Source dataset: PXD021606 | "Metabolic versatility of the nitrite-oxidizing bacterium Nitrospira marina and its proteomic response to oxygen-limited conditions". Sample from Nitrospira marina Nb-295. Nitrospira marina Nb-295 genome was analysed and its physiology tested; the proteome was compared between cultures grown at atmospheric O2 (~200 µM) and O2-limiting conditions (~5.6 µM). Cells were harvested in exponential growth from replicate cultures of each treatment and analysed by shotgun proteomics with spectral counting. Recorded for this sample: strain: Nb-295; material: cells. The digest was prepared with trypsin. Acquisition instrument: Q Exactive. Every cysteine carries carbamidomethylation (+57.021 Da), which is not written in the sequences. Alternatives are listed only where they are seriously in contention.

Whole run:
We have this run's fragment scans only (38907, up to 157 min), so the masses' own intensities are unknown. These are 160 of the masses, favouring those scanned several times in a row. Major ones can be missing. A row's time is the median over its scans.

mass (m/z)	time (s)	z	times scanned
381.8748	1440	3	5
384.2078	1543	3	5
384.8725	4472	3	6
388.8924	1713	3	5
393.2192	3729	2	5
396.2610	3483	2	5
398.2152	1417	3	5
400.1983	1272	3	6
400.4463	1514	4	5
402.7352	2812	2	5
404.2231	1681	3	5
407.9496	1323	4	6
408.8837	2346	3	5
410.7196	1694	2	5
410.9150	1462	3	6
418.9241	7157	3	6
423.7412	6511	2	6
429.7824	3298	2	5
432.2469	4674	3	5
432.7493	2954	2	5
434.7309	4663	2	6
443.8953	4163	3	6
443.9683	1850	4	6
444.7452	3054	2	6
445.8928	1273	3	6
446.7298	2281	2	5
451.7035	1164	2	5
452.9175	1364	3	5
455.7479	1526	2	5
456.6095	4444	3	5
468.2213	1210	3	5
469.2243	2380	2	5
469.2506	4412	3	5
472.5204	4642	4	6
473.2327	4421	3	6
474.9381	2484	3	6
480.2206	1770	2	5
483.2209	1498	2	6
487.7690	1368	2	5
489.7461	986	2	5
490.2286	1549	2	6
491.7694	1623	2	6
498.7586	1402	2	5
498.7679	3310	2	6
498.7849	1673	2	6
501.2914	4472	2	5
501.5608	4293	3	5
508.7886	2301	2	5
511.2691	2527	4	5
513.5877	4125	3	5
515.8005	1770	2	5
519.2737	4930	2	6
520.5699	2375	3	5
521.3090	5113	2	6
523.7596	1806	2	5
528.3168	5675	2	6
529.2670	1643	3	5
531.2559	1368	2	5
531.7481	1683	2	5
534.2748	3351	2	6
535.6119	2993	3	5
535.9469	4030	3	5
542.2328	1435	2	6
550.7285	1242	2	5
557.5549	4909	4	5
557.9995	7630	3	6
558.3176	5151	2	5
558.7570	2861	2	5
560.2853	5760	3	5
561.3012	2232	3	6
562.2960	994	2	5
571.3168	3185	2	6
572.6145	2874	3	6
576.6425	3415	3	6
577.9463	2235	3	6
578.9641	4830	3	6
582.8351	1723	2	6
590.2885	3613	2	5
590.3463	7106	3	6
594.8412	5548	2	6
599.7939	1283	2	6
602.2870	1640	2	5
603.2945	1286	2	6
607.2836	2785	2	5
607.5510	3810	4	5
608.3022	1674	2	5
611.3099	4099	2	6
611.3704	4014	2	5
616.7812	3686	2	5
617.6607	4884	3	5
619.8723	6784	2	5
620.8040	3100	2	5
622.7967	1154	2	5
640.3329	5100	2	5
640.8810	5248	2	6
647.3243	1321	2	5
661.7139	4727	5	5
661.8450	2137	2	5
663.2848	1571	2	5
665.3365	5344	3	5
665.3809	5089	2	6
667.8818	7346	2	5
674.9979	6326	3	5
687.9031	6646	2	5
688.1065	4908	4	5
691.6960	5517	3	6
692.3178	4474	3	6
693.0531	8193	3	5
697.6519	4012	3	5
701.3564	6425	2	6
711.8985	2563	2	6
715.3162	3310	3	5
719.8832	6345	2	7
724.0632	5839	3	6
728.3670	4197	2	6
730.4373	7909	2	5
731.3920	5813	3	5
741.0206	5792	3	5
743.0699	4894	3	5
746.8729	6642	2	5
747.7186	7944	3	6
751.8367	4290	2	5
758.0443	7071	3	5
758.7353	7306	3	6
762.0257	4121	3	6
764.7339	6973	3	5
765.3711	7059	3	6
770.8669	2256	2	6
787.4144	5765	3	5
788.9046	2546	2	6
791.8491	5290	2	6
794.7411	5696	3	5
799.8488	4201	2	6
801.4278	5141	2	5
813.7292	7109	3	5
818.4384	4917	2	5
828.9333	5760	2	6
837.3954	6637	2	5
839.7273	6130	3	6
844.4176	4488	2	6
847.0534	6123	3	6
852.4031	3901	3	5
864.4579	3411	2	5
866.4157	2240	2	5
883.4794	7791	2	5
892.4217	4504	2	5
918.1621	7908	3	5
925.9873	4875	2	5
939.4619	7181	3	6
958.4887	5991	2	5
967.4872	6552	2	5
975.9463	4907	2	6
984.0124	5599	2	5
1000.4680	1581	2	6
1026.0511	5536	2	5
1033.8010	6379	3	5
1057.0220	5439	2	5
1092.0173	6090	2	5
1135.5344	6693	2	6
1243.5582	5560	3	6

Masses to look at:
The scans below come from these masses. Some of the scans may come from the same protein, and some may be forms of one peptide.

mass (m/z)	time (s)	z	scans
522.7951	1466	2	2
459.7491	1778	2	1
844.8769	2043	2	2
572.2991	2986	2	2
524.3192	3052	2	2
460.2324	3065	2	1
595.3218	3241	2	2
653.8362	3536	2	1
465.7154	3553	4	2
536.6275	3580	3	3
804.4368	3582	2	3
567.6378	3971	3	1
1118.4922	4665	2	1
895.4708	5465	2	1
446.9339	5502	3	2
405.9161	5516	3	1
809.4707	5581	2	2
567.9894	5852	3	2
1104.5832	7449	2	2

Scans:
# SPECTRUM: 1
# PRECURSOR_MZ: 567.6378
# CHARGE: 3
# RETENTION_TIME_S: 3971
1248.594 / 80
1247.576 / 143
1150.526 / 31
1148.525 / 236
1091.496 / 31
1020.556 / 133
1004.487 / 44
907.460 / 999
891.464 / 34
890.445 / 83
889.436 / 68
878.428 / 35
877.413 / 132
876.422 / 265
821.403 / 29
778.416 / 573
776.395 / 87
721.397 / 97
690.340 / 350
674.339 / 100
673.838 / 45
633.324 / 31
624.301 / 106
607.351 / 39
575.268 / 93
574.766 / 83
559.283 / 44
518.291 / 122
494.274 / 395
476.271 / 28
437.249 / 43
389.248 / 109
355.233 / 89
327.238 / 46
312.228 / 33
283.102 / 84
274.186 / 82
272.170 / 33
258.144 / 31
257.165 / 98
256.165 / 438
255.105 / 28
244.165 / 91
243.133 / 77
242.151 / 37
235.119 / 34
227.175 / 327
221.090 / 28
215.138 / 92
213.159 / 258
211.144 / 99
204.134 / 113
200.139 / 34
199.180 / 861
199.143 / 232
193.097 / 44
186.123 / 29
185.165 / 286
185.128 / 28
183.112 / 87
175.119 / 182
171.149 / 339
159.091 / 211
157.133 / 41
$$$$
Plausible peptides:
#1 NLVIIGSQWGDEGKGK [confident, 99%]
From: Adenylosuccinate synthetase (purA, A0ABM8RHR3, Nitrospira defluvii)
Fragment assignments: 690.34: y7, 876.42: y8, 1148.53: y11, 159.09: imm W, 518.29: y5, 204.13: y2, 389.25: y4, 575.27: y11++ isotope, 574.77: y11++, 1004.49: y9, 200.14: a2, 633.32: y6, 1091.50: y10, 186.12: y2-H2O

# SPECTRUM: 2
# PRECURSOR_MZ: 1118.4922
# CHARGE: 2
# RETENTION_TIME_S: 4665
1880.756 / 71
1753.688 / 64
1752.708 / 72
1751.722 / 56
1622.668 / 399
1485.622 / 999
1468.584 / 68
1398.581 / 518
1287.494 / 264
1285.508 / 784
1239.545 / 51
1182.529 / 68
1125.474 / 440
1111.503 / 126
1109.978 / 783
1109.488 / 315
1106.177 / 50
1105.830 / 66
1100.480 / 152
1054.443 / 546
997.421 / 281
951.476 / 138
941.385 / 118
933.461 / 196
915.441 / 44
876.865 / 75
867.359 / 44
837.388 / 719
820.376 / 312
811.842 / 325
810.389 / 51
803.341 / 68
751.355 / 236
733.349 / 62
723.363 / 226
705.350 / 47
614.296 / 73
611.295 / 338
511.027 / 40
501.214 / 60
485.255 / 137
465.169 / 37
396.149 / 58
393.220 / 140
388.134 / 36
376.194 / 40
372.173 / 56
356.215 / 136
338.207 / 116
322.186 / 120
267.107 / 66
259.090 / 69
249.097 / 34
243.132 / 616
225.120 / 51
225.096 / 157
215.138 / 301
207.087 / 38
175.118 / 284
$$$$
Plausible peptides:
#1 ELIEQ[+0.9840]HSLCAGCPESMAFR [confident, 99%]
From: Pyruvate:ferredoxin oxidoreductase, beta subunit (porB, A0A0K2G8G1, Nitrospira moscoviensis)
Fragment assignments: 1485.62: y13, 1285.51: y11, 1109.98: prec-NH3++, 837.39: y7, 243.13: b2, 1054.44: y9, 1398.58: y12, 1125.47: y10, 1622.67: y14, 611.30: y5, 811.84: y14++, 1109.49: prec-H2O++, 820.38: b7-H2O, 215.14: a2, 175.12: y1, 997.42: y8, 751.36: b6, 723.36: a6, 933.46: b8-H2O, 225.10: internal HS, 393.22: y3, 951.48: b8, 485.26: b4, 356.22: b3, 1111.50: b9, 322.19: y2, 338.21: b3-H2O, 614.30: b5, 1880.76: y16, 259.09: internal EQ[+0.9840], 803.34: y14-NH3++, 1468.58: y13-NH3, 1182.53: b10, 267.11: internal Q[+0.9840]H, 733.35: b6-H2O, 396.15: internal EQ[+0.9840]H, 1751.72: y15, 372.17: internal IEQ[+0.9840], 225.12: b2-H2O, 1239.55: b11, 867.36: y15-H2O++, 376.19: y3-NH3, 207.09: internal HS-H2O

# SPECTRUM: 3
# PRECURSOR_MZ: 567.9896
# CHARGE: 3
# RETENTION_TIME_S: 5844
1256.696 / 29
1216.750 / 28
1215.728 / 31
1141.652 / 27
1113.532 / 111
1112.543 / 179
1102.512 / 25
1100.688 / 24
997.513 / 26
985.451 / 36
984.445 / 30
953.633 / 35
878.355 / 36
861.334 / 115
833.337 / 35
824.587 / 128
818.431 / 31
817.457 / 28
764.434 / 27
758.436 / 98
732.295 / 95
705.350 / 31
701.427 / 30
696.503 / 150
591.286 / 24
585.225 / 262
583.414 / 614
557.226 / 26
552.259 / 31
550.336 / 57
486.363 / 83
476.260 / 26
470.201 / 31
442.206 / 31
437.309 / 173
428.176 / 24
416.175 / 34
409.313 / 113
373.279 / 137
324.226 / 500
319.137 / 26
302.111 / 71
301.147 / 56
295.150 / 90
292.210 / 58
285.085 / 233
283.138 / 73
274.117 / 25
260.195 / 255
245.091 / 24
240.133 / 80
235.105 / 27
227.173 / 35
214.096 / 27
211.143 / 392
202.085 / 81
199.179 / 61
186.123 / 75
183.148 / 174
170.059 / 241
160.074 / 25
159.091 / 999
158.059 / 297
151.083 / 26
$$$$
Plausible peptides:
#1 WDGKDFEKLPLLIK [confident, 99%]
From: Aconitate hydratase A (acnA, A0A0K2G845, Nitrospira moscoviensis)
Fragment assignments: 159.09: imm W, 583.41: y5, 324.23: internal LPL, 211.14: internal LP, 585.23: b5-NH3, 260.20: y2, 183.15: internal LP-CO, 437.31: internal LPLL, 696.50: y6, 373.28: y3, 824.59: y7, 861.33: b7-NH3, 758.44: y13++, 732.30: b6-NH3, 486.36: y4, 186.12: internal GK, 302.11: b2, 199.18: internal LL-CO, 292.21: y5++, 301.15: internal DGK, 878.36: b7, 227.17: internal LL, 953.63: y8, 416.18: internal DGKD, 1215.73: y10, 470.20: b4-NH3, 1102.51: b9-NH3, 274.12: a2

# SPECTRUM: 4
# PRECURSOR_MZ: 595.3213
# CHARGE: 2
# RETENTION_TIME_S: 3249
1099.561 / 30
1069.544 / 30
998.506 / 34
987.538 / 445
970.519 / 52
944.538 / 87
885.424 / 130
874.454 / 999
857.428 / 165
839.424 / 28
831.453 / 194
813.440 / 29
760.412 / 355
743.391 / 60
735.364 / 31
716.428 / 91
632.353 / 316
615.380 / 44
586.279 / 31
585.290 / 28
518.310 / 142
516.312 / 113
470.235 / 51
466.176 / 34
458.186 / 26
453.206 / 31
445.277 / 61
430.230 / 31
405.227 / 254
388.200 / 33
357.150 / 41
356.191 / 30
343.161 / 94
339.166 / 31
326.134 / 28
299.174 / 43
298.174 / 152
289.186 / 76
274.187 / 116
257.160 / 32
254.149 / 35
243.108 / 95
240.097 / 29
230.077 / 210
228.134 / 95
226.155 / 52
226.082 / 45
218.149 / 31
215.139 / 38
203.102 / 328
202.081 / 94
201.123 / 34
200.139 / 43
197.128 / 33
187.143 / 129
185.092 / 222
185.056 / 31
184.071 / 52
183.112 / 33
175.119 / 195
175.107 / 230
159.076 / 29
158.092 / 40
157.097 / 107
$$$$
Plausible peptides:
#1 TTINQNMVIR [fairly confident, 95%]
From: Putative Sulfite reductase, contains SirA-like domain (Modular protein) (NIDE0407, D8PAC5, Nitrospira defluvii)
Fragment assignments: 874.45: y7, 987.54: y8, 760.41: y6, 203.10: b2, 632.35: y5, 175.11: a2, 185.09: b2-H2O, 175.12: y1, 857.43: y7-NH3, 298.17: b3-H2O, 518.31: y4, 187.14: internal TI-CO, 228.13: internal IN, 243.11: internal NQ, 743.39: y6-NH3, 970.52: y8-NH3, 470.24: internal INQN, 200.14: internal IN-CO, 357.15: internal NQN, 158.09: y1-NH3, 215.14: internal TI, 197.13: internal TI-H2O, 430.23: b4, 356.19: internal INQ

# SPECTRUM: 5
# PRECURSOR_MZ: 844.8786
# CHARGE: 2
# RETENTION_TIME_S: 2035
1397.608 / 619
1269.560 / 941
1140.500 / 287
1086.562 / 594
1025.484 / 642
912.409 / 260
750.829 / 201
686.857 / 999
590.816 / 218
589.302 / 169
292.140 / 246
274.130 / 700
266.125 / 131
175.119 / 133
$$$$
Plausible peptides:
#1 GPHQEDICYATQNR [confident, 99%]
From: 4-hydroxy-3-methylbut-2-enyl diphosphate reductase (ispH, A0A0K2G964, Nitrospira moscoviensis)
Fragment assignments: 1269.56: y10, 274.13: b3-H2O, 1025.48: y8, 1397.61: y11, 1140.50: y9, 912.41: y7, 292.14: b3, 589.30: y5, 175.12: y1, 266.13: internal HQ

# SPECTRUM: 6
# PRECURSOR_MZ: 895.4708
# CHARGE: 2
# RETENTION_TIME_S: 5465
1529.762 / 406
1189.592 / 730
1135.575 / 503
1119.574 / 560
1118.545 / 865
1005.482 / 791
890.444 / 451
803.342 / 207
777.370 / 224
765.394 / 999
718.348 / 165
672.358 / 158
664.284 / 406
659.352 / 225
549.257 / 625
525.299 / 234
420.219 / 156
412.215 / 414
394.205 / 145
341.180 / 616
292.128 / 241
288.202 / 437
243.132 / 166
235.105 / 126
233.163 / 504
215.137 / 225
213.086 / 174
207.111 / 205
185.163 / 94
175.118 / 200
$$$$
Plausible peptides:
#1 FLPDKAIDLIDETGSR [confident, 99%]
From: Negative regulator of genetic competence ClpC/MecB (clpC, A0A0K2GD33, Nitrospira moscoviensis)
Fragment assignments: 765.39: y14++, 1118.55: y10, 1005.48: y9, 1189.59: y11, 549.26: y5, 341.18: internal PDK, 233.16: a2, 890.44: y8, 412.22: internal PDKA, 1529.76: y14, 664.28: y6, 525.30: internal PDKAI, 659.35: y12++, 777.37: y7, 175.12: y1, 213.09: internal PD, 672.36: b6, 420.22: y4

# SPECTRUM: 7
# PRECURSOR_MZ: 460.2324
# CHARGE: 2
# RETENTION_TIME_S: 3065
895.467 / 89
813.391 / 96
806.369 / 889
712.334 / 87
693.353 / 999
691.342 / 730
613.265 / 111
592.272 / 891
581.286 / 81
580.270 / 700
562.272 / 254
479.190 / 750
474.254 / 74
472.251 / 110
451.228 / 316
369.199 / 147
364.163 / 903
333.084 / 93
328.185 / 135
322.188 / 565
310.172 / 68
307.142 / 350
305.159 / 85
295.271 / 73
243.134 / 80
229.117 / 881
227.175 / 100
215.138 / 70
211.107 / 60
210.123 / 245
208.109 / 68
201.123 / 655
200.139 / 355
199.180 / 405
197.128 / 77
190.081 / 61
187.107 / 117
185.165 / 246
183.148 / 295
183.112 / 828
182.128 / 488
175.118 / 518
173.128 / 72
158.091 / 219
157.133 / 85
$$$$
Plausible peptides:
#1 LDVLDGCK [confident, 99%]
From: Adenylosuccinate synthetase (purA, A0ABM8RHR3, Nitrospira defluvii)
Fragment assignments: 364.16: y3, 592.27: y5, 806.37: y7, 229.12: b2, 479.19: y4, 691.34: y6, 201.12: a2, 307.14: y2, 451.23: prec-H2O++, 328.19: b3, 333.08: internal DGC, 310.17: b3-H2O, 211.11: b2-H2O

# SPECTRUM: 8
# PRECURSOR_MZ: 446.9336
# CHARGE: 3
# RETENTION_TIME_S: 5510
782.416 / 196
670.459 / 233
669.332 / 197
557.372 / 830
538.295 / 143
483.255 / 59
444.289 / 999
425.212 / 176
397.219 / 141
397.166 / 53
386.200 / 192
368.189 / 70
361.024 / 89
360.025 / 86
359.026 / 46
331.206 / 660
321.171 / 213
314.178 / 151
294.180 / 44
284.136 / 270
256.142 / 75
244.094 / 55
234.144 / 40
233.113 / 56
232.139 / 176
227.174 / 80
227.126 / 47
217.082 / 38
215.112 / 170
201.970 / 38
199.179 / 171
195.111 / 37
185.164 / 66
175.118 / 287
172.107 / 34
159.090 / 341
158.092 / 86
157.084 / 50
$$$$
Plausible peptides:
#1 KE[+14.0157]NPWLLIVGR [tentative, 60%]
#2 K[+14.0157]ENPWLLIVGR [doubtful, 30%]
Positional isomers that this scan does not fully resolve.
From: Putative Universal stress protein UspA (Modular protein) (NIDE0562, D8PAS7, Nitrospira defluvii)
Fragment assignments (top candidate): 444.29: y4, 557.37: y5, 331.21: y3, 159.09: imm W, 175.12: y1, 284.14: internal PW, 670.46: y6, 669.33: b5, 782.42: b6, 386.20: b3, 232.14: y2, 199.18: internal LL-CO, 215.11: y2-NH3, 314.18: y3-NH3, 397.22: internal PWL, 158.09: y1-NH3, 227.17: internal LL, 256.14: internal PW-CO, 368.19: b3-H2O, 483.26: b4

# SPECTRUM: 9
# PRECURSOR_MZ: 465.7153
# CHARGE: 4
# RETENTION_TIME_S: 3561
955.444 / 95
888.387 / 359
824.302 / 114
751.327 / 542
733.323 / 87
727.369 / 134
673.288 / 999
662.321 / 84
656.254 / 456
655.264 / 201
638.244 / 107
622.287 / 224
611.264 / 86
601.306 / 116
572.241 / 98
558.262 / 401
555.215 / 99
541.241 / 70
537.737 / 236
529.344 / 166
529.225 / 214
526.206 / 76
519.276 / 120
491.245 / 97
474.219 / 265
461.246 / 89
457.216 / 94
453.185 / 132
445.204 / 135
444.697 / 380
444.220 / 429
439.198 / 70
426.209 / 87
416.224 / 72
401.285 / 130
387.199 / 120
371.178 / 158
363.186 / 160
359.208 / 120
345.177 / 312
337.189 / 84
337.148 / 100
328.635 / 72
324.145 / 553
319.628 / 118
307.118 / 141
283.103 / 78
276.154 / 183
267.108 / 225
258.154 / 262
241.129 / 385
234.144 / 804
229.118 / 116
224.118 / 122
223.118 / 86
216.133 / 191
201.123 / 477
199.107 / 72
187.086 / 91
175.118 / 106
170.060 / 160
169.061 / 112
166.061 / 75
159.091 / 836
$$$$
Plausible peptides:
#1 TREGNDLWHEMQESK [confident, 99%]
From: ATP synthase subunit beta (atpD, A0ABN7KQ02, Nitrospira defluvii)
Fragment assignments: 673.29: b6, 159.09: imm W, 234.14: y2, 324.15: internal WH, 751.33: y6, 201.12: internal DL-CO, 444.22: b4, 558.26: b5, 241.13: b2-NH3, 444.70: y7++, 888.39: y7, 345.18: y3-H2O, 474.22: y4-NH3, 258.15: b2, 537.74: y8++, 267.11: internal HE, 622.29: y5, 529.23: y8-NH3++, 216.13: y2-H2O, 363.19: y3, 453.19: internal WHE, 387.20: b3, 229.12: internal DL, 337.15: b6++, 491.25: y4, 457.22: internal REGN, 426.21: b4-H2O, 733.32: y6-H2O, 611.26: b10-NH3++, 526.21: internal HEMQ, 416.22: a4, 328.64: b6-NH3++, 541.24: b5-NH3

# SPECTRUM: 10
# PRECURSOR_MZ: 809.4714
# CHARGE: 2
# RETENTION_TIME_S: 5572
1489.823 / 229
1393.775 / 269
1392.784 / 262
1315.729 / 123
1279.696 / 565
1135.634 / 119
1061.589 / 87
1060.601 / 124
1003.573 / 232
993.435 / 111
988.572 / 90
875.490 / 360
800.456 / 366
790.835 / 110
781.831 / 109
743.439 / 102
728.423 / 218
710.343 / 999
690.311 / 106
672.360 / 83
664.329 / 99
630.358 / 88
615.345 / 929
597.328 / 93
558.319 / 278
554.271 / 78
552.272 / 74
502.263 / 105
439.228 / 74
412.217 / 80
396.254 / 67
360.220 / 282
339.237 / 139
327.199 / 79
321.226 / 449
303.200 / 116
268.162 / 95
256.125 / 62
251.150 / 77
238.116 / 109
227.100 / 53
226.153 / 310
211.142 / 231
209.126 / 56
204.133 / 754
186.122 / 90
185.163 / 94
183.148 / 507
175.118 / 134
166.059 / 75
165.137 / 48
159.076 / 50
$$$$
Plausible peptides:
#1 KPIGSFIFLGPTGVGK [confident, 99%]
From: Negative regulator of genetic competence ClpC/MecB (clpC, A0A0K2GD33, Nitrospira moscoviensis)
Fragment assignments: 615.35: y7, 204.13: y2, 1279.70: y13, 183.15: internal PI-CO, 321.23: b3-H2O, 800.46: prec-H2O++, 875.49: y9, 226.15: b2, 360.22: y4, 558.32: y6, 1392.78: y14, 211.14: internal PI, 1489.82: y15, 728.42: y8, 339.24: b3, 1060.60: b10, 1315.73: b13, 1135.63: y11, 303.20: y3, 238.12: internal GPT-H2O, 502.26: internal PIGSF, 743.44: b7, 268.16: internal PIG, 597.33: y7-H2O, 988.57: y10, 186.12: y2-H2O, 630.36: b6, 412.22: internal PTGVG, 396.25: b4, 256.13: internal GPT, 209.13: b2-NH3, 159.08: internal TG

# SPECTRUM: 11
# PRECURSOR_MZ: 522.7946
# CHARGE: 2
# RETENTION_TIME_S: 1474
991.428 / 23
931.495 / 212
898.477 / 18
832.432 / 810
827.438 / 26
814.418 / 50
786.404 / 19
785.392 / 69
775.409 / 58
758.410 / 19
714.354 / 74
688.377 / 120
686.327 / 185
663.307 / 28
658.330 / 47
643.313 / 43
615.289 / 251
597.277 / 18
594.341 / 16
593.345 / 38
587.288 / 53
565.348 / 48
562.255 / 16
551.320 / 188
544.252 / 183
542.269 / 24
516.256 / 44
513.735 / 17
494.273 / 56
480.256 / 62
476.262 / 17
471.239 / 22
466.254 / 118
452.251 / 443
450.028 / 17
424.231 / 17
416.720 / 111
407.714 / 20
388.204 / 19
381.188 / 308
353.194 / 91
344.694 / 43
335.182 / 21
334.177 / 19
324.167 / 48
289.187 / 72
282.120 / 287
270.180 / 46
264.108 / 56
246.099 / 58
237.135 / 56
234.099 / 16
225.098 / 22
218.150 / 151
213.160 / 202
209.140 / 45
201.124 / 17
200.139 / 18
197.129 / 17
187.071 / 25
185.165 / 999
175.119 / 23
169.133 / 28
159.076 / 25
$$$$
Plausible peptides:
#1 IVGSHVYAAK [confident, 99%]
From: Putative Universal stress protein UspA (Modular protein) (NIDE0562, D8PAS7, Nitrospira defluvii)
Fragment assignments: 185.17: a2, 832.43: y8, 452.25: y4, 381.19: internal VGSH, 282.12: internal GSH, 931.50: y9, 213.16: b2, 551.32: y5, 218.15: y2, 688.38: y6, 466.25: y9++, 416.72: y8++, 289.19: y3, 775.41: y7, 237.14: internal HV, 264.11: internal GSH-H2O, 494.27: b5, 814.42: y8-H2O, 324.17: internal SHV, 565.35: a6, 270.18: b3, 209.14: internal HV-CO, 344.69: y6++, 593.35: b6, 827.44: b8, 225.10: internal SH, 407.71: y8-H2O++, 334.18: internal VYA, 388.20: y7++, 200.14: y2-H2O, 898.48: b9, 201.12: y2-NH3, 476.26: b5-H2O

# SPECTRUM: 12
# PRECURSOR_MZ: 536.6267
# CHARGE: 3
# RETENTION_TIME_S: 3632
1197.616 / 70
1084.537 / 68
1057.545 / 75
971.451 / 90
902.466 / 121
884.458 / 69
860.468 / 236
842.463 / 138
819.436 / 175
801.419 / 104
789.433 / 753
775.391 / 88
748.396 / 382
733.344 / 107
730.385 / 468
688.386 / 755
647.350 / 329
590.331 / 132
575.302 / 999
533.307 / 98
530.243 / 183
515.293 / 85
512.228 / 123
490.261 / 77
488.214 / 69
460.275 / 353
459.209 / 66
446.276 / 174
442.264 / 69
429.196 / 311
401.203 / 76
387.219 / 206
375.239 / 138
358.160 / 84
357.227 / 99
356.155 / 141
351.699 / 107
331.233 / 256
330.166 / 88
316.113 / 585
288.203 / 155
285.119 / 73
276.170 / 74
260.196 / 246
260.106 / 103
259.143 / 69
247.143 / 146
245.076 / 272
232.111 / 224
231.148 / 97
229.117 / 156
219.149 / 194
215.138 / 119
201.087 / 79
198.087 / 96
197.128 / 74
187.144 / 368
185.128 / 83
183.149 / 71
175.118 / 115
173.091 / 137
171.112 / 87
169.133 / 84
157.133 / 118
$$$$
Plausible peptides: no reliable match

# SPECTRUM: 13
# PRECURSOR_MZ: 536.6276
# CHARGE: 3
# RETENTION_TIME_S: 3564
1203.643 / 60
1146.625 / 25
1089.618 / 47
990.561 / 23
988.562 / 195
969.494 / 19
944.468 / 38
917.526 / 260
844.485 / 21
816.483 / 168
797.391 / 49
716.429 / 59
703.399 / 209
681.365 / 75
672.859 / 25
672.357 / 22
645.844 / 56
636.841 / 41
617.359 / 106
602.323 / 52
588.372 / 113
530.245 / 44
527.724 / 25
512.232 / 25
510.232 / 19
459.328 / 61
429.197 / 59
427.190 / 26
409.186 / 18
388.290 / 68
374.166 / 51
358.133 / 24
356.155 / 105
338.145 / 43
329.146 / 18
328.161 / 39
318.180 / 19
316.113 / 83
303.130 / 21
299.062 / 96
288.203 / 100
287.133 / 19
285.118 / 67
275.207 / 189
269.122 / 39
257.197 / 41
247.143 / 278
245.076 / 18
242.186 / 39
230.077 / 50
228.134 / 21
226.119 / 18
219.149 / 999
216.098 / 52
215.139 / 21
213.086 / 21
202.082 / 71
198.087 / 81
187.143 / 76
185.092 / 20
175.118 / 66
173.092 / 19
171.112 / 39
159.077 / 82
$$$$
Plausible peptides: no reliable match

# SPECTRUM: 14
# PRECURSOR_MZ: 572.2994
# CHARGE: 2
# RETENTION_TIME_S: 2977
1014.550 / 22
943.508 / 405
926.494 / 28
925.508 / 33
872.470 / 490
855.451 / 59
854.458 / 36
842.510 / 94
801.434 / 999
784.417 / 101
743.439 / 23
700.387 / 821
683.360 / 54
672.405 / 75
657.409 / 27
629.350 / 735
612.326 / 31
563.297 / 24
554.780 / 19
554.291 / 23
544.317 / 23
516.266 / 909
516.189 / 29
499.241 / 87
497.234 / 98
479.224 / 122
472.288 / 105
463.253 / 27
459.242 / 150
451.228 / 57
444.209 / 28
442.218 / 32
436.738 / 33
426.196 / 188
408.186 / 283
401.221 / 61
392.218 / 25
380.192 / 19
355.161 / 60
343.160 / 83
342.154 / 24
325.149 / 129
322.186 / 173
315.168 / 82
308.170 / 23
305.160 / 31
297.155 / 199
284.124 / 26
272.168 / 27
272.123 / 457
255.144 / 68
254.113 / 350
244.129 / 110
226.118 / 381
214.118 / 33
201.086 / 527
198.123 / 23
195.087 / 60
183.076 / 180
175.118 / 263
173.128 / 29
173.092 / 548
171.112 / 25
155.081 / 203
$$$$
Plausible peptides:
#1 EAAATALGHFR [confident, 99%]
From: HEAT repeat domain-containing protein (NSPZN2_11467, A0ABM8QUN7, Nitrospira defluvii)
Fragment assignments: 801.43: y7, 516.27: y4, 700.39: y6, 629.35: y5, 173.09: a2, 201.09: b2, 872.47: y8, 272.12: b3, 943.51: y9, 254.11: b3-H2O, 175.12: y1, 426.20: b5-H2O, 183.08: b2-H2O, 322.19: y2, 459.24: y3, 325.15: b4-H2O, 244.13: a3, 497.23: b6-H2O, 499.24: y4-NH3, 343.16: b4, 315.17: a4, 401.22: y7++, 195.09: internal GH, 855.45: y8-NH3, 683.36: y6-NH3, 854.46: y8-H2O, 436.74: y8++, 214.12: internal AAA, 442.22: y3-NH3, 612.33: y5-NH3, 305.16: y2-NH3, 444.21: b5, 463.25: y9-H2O++, 171.11: internal LG, 392.22: y7-H2O++, 563.30: prec-H2O++, 342.15: internal GHF, 308.17: internal LGH, 1014.55: y10

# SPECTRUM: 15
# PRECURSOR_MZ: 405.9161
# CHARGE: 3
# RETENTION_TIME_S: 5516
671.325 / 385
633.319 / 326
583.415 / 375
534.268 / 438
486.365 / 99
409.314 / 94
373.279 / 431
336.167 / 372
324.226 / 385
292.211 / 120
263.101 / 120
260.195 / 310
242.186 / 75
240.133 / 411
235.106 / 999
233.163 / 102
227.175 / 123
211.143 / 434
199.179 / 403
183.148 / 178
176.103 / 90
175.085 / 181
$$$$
Against scan 3, the neutral mass is about 486.22 Da lighter. Shared peaks include that scan's y2, y3, y4, y5 and y5++.
Plausible peptides:
#1 DFEKLPLLIK [confident, 99%]
From: Aconitate hydratase A (acnA, A0A0K2G845, Nitrospira moscoviensis)
Fragment assignments: 235.11: a2, 211.14: internal LP, 373.28: y3, 199.18: internal LL-CO, 324.23: internal LPL, 583.42: y5, 633.32: b5, 260.20: y2, 183.15: internal LP-CO, 227.18: internal LL, 292.21: y5++, 263.10: b2, 486.37: y4, 242.19: y2-H2O

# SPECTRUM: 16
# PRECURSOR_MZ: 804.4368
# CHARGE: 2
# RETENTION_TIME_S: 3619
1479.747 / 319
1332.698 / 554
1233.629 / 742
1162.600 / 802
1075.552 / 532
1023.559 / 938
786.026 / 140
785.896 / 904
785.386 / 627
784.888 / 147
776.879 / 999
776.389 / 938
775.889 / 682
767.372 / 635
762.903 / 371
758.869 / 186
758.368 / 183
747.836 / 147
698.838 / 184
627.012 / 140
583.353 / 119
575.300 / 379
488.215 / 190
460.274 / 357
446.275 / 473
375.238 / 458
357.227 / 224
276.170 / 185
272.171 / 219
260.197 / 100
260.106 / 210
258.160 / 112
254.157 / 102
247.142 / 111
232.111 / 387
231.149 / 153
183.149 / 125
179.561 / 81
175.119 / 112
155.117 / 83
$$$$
Plausible peptides: not identified

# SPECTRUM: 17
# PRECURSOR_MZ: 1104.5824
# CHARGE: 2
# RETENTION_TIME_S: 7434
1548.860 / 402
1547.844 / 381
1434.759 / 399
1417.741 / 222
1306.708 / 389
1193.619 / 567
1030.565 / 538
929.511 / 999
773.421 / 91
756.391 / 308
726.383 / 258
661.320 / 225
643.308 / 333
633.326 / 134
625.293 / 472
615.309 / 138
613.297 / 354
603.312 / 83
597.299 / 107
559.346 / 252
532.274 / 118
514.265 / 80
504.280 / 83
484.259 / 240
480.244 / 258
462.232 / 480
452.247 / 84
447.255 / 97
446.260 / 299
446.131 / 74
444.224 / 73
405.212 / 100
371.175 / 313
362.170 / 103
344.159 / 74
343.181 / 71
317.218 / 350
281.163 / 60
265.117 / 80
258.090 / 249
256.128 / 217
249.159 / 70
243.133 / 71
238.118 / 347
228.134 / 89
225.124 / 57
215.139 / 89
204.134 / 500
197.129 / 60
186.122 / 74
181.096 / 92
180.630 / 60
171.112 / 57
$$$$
Plausible peptides:
#1 EIGPTYLQLYTPCILEIGK [tentative, 50%]
#2 EIGPTYIQLYTPCILEIGK [tentative, 50%]
The I/L forms fit the peaks equally well.
From: Pyruvate:ferredoxin oxidoreductase, beta subunit (porB, A0A0K2G8G1, Nitrospira moscoviensis)
Fragment assignments (top candidate): 929.51: y8, 1193.62: y10, 1030.57: y9, 204.13: y2, 1548.86: y13 isotope, 1434.76: y12, 1306.71: y11, 1547.84: y13, 613.30: internal PCILE, 317.22: y3, 238.12: internal GPT-H2O, 643.31: b6-H2O, 371.18: internal PCI, 756.39: b7-H2O, 446.26: y4, 480.24: b5-H2O, 726.38: internal PCILEI, 559.35: y5, 258.09: internal PC, 484.26: internal PCIL, 661.32: b6, 1417.74: y12-NH3, 256.13: internal GPT, 633.33: a6, 362.17: internal PTY, 405.21: internal YLQ, 215.14: a2, 603.31: internal PTYLQ, 265.12: internal TY, 344.16: internal PTY-H2O, 186.12: y2-H2O, 243.13: b2, 225.12: b2-H2O, 171.11: internal IG

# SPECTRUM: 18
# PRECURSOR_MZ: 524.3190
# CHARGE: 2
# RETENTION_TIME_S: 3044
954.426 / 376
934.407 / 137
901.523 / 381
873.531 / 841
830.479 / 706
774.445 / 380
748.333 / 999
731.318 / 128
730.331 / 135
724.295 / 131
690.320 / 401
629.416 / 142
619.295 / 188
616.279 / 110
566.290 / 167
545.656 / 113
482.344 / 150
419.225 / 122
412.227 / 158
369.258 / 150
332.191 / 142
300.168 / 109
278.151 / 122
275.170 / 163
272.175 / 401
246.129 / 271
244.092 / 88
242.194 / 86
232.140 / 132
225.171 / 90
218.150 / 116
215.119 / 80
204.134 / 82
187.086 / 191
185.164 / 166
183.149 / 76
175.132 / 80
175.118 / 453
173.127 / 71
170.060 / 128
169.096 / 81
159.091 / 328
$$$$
Plausible peptides:
#1 RIVIFSGGAK [confident, 99%]
From: fructose-bisphosphate aldolase (fbaB, A0A0K2GFX6, Nitrospira moscoviensis)
Fragment assignments: 873.53: a9, 830.48: b8, 901.52: b9, 566.29: y6, 275.17: y3, 369.26: b3, 482.34: b4, 332.19: y4, 629.42: b5, 419.23: y5, 218.15: y2, 242.19: a2

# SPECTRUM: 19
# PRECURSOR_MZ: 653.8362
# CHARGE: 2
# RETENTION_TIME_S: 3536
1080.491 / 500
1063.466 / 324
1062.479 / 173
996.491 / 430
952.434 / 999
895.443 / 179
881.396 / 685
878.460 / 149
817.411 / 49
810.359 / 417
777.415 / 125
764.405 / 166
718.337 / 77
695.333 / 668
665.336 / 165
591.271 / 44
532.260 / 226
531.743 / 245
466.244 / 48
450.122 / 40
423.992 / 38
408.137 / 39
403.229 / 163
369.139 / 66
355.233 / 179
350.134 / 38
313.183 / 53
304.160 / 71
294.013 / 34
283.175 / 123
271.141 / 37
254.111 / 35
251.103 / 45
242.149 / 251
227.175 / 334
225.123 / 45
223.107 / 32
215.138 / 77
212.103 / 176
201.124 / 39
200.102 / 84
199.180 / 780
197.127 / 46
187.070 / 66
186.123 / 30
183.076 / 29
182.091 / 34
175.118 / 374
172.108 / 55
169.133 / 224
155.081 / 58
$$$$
Plausible peptides: no peptide assigned

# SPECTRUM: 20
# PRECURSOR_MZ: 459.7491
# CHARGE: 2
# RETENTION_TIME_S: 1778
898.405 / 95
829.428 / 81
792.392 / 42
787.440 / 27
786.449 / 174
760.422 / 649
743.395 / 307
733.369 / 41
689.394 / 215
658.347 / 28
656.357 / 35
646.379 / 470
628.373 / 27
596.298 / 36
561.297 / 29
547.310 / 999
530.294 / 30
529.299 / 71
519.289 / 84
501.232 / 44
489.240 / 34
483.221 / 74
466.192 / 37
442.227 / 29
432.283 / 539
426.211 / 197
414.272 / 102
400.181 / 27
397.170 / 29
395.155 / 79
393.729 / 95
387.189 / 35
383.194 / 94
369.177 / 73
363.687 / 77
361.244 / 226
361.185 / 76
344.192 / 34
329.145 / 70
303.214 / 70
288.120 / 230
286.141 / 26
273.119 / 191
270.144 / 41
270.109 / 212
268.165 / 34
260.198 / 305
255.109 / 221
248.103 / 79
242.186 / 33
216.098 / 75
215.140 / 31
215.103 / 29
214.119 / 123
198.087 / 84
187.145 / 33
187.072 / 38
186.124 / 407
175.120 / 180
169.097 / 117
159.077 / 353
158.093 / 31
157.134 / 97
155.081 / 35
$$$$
Plausible peptides:
#1 GTNVDATLK [fairly confident, 95%]
From: UDP-N-acetylmuramoylalanine--D-glutamate ligase (murD, A0A0K2G7V7, Nitrospira moscoviensis)
Fragment assignments: 547.31: y5, 760.42: y7, 432.28: y4, 646.38: y6, 186.12: internal NV-CO, 159.08: b2, 743.40: y7-NH3, 260.20: y2, 288.12: internal DAT, 361.24: y3, 255.11: b3-H2O, 270.11: internal DAT-H2O, 273.12: b3, 214.12: internal NV, 414.27: y4-H2O, 198.09: internal TN-H2O, 216.10: internal TN, 529.30: y5-H2O, 329.15: internal NVD, 187.07: internal DA, 387.19: internal VDAT, 242.19: y2-H2O, 187.15: internal TL-CO, 215.14: internal TL, 215.10: internal VD, 400.18: internal NVDA, 628.37: y6-H2O, 286.14: internal VDA

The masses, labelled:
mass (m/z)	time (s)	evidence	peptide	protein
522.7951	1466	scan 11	IVGSHVYAAK	Putative Universal stress protein UspA (Modular protein) (D8PAS7)
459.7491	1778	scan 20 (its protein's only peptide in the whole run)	GTNVDATLK	murD (rests on one peptide)
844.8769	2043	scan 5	GPHQEDICYATQNR	ispH
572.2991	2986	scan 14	EAAATALGHFR	HEAT repeat domain-containing protein (A0ABM8QUN7)
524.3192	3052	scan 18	RIVIFSGGAK	fbaB
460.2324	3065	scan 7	LDVLDGCK	purA
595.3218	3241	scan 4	TTINQNMVIR	Putative Sulfite reductase, contains SirA-like domain (Modular protein) (D8PAC5)
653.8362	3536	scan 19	not assigned	-
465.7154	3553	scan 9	TREGNDLWHEMQESK	atpD
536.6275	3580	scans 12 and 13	not assigned	-
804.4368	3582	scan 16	not assigned	-
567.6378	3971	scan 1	NLVIIGSQWGDEGKGK	purA
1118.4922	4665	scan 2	ELIEQ[+0.9840]HSLCAGCPESMAFR	porB
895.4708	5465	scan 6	FLPDKAIDLIDETGSR	clpC
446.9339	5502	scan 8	KE[+14.0157]NPWLLIVGR (site uncertain)	Putative Universal stress protein UspA (Modular protein) (D8PAS7)
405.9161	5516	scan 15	DFEKLPLLIK	acnA
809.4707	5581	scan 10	KPIGSFIFLGPTGVGK	clpC
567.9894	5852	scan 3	WDGKDFEKLPLLIK	acnA
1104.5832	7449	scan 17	EIGPTYLQLYTPCILEIGK (I or L uncertain)	porB

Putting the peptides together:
- Scans 1 and 7: 2 peptides of Adenylosuccinate synthetase (purA, A0ABM8RHR3, Nitrospira defluvii). These scans cover residues 3-18 and 332-339 of its 440 residues.
- Scans 2 and 17: 2 peptides of Pyruvate:ferredoxin oxidoreductase, beta subunit (porB, A0A0K2G8G1, Nitrospira moscoviensis). These scans cover residues 44-62 and 228-246 of its 302 residues.
- Scans 3 and 15: 2 peptides of Aconitate hydratase A (acnA, A0A0K2G845, Nitrospira moscoviensis). These scans cover residues 545-558 of its 748 residues.
- Scans 6 and 10: 2 peptides of Negative regulator of genetic competence ClpC/MecB (clpC, A0A0K2GD33, Nitrospira moscoviensis). These scans cover residues 383-398 and 533-548 of its 808 residues.
- Scans 8 and 11: 2 peptides of Putative Universal stress protein UspA (Modular protein) (NIDE0562, D8PAS7, Nitrospira defluvii). These scans cover residues 33-42 and 288-298 of its 703 residues.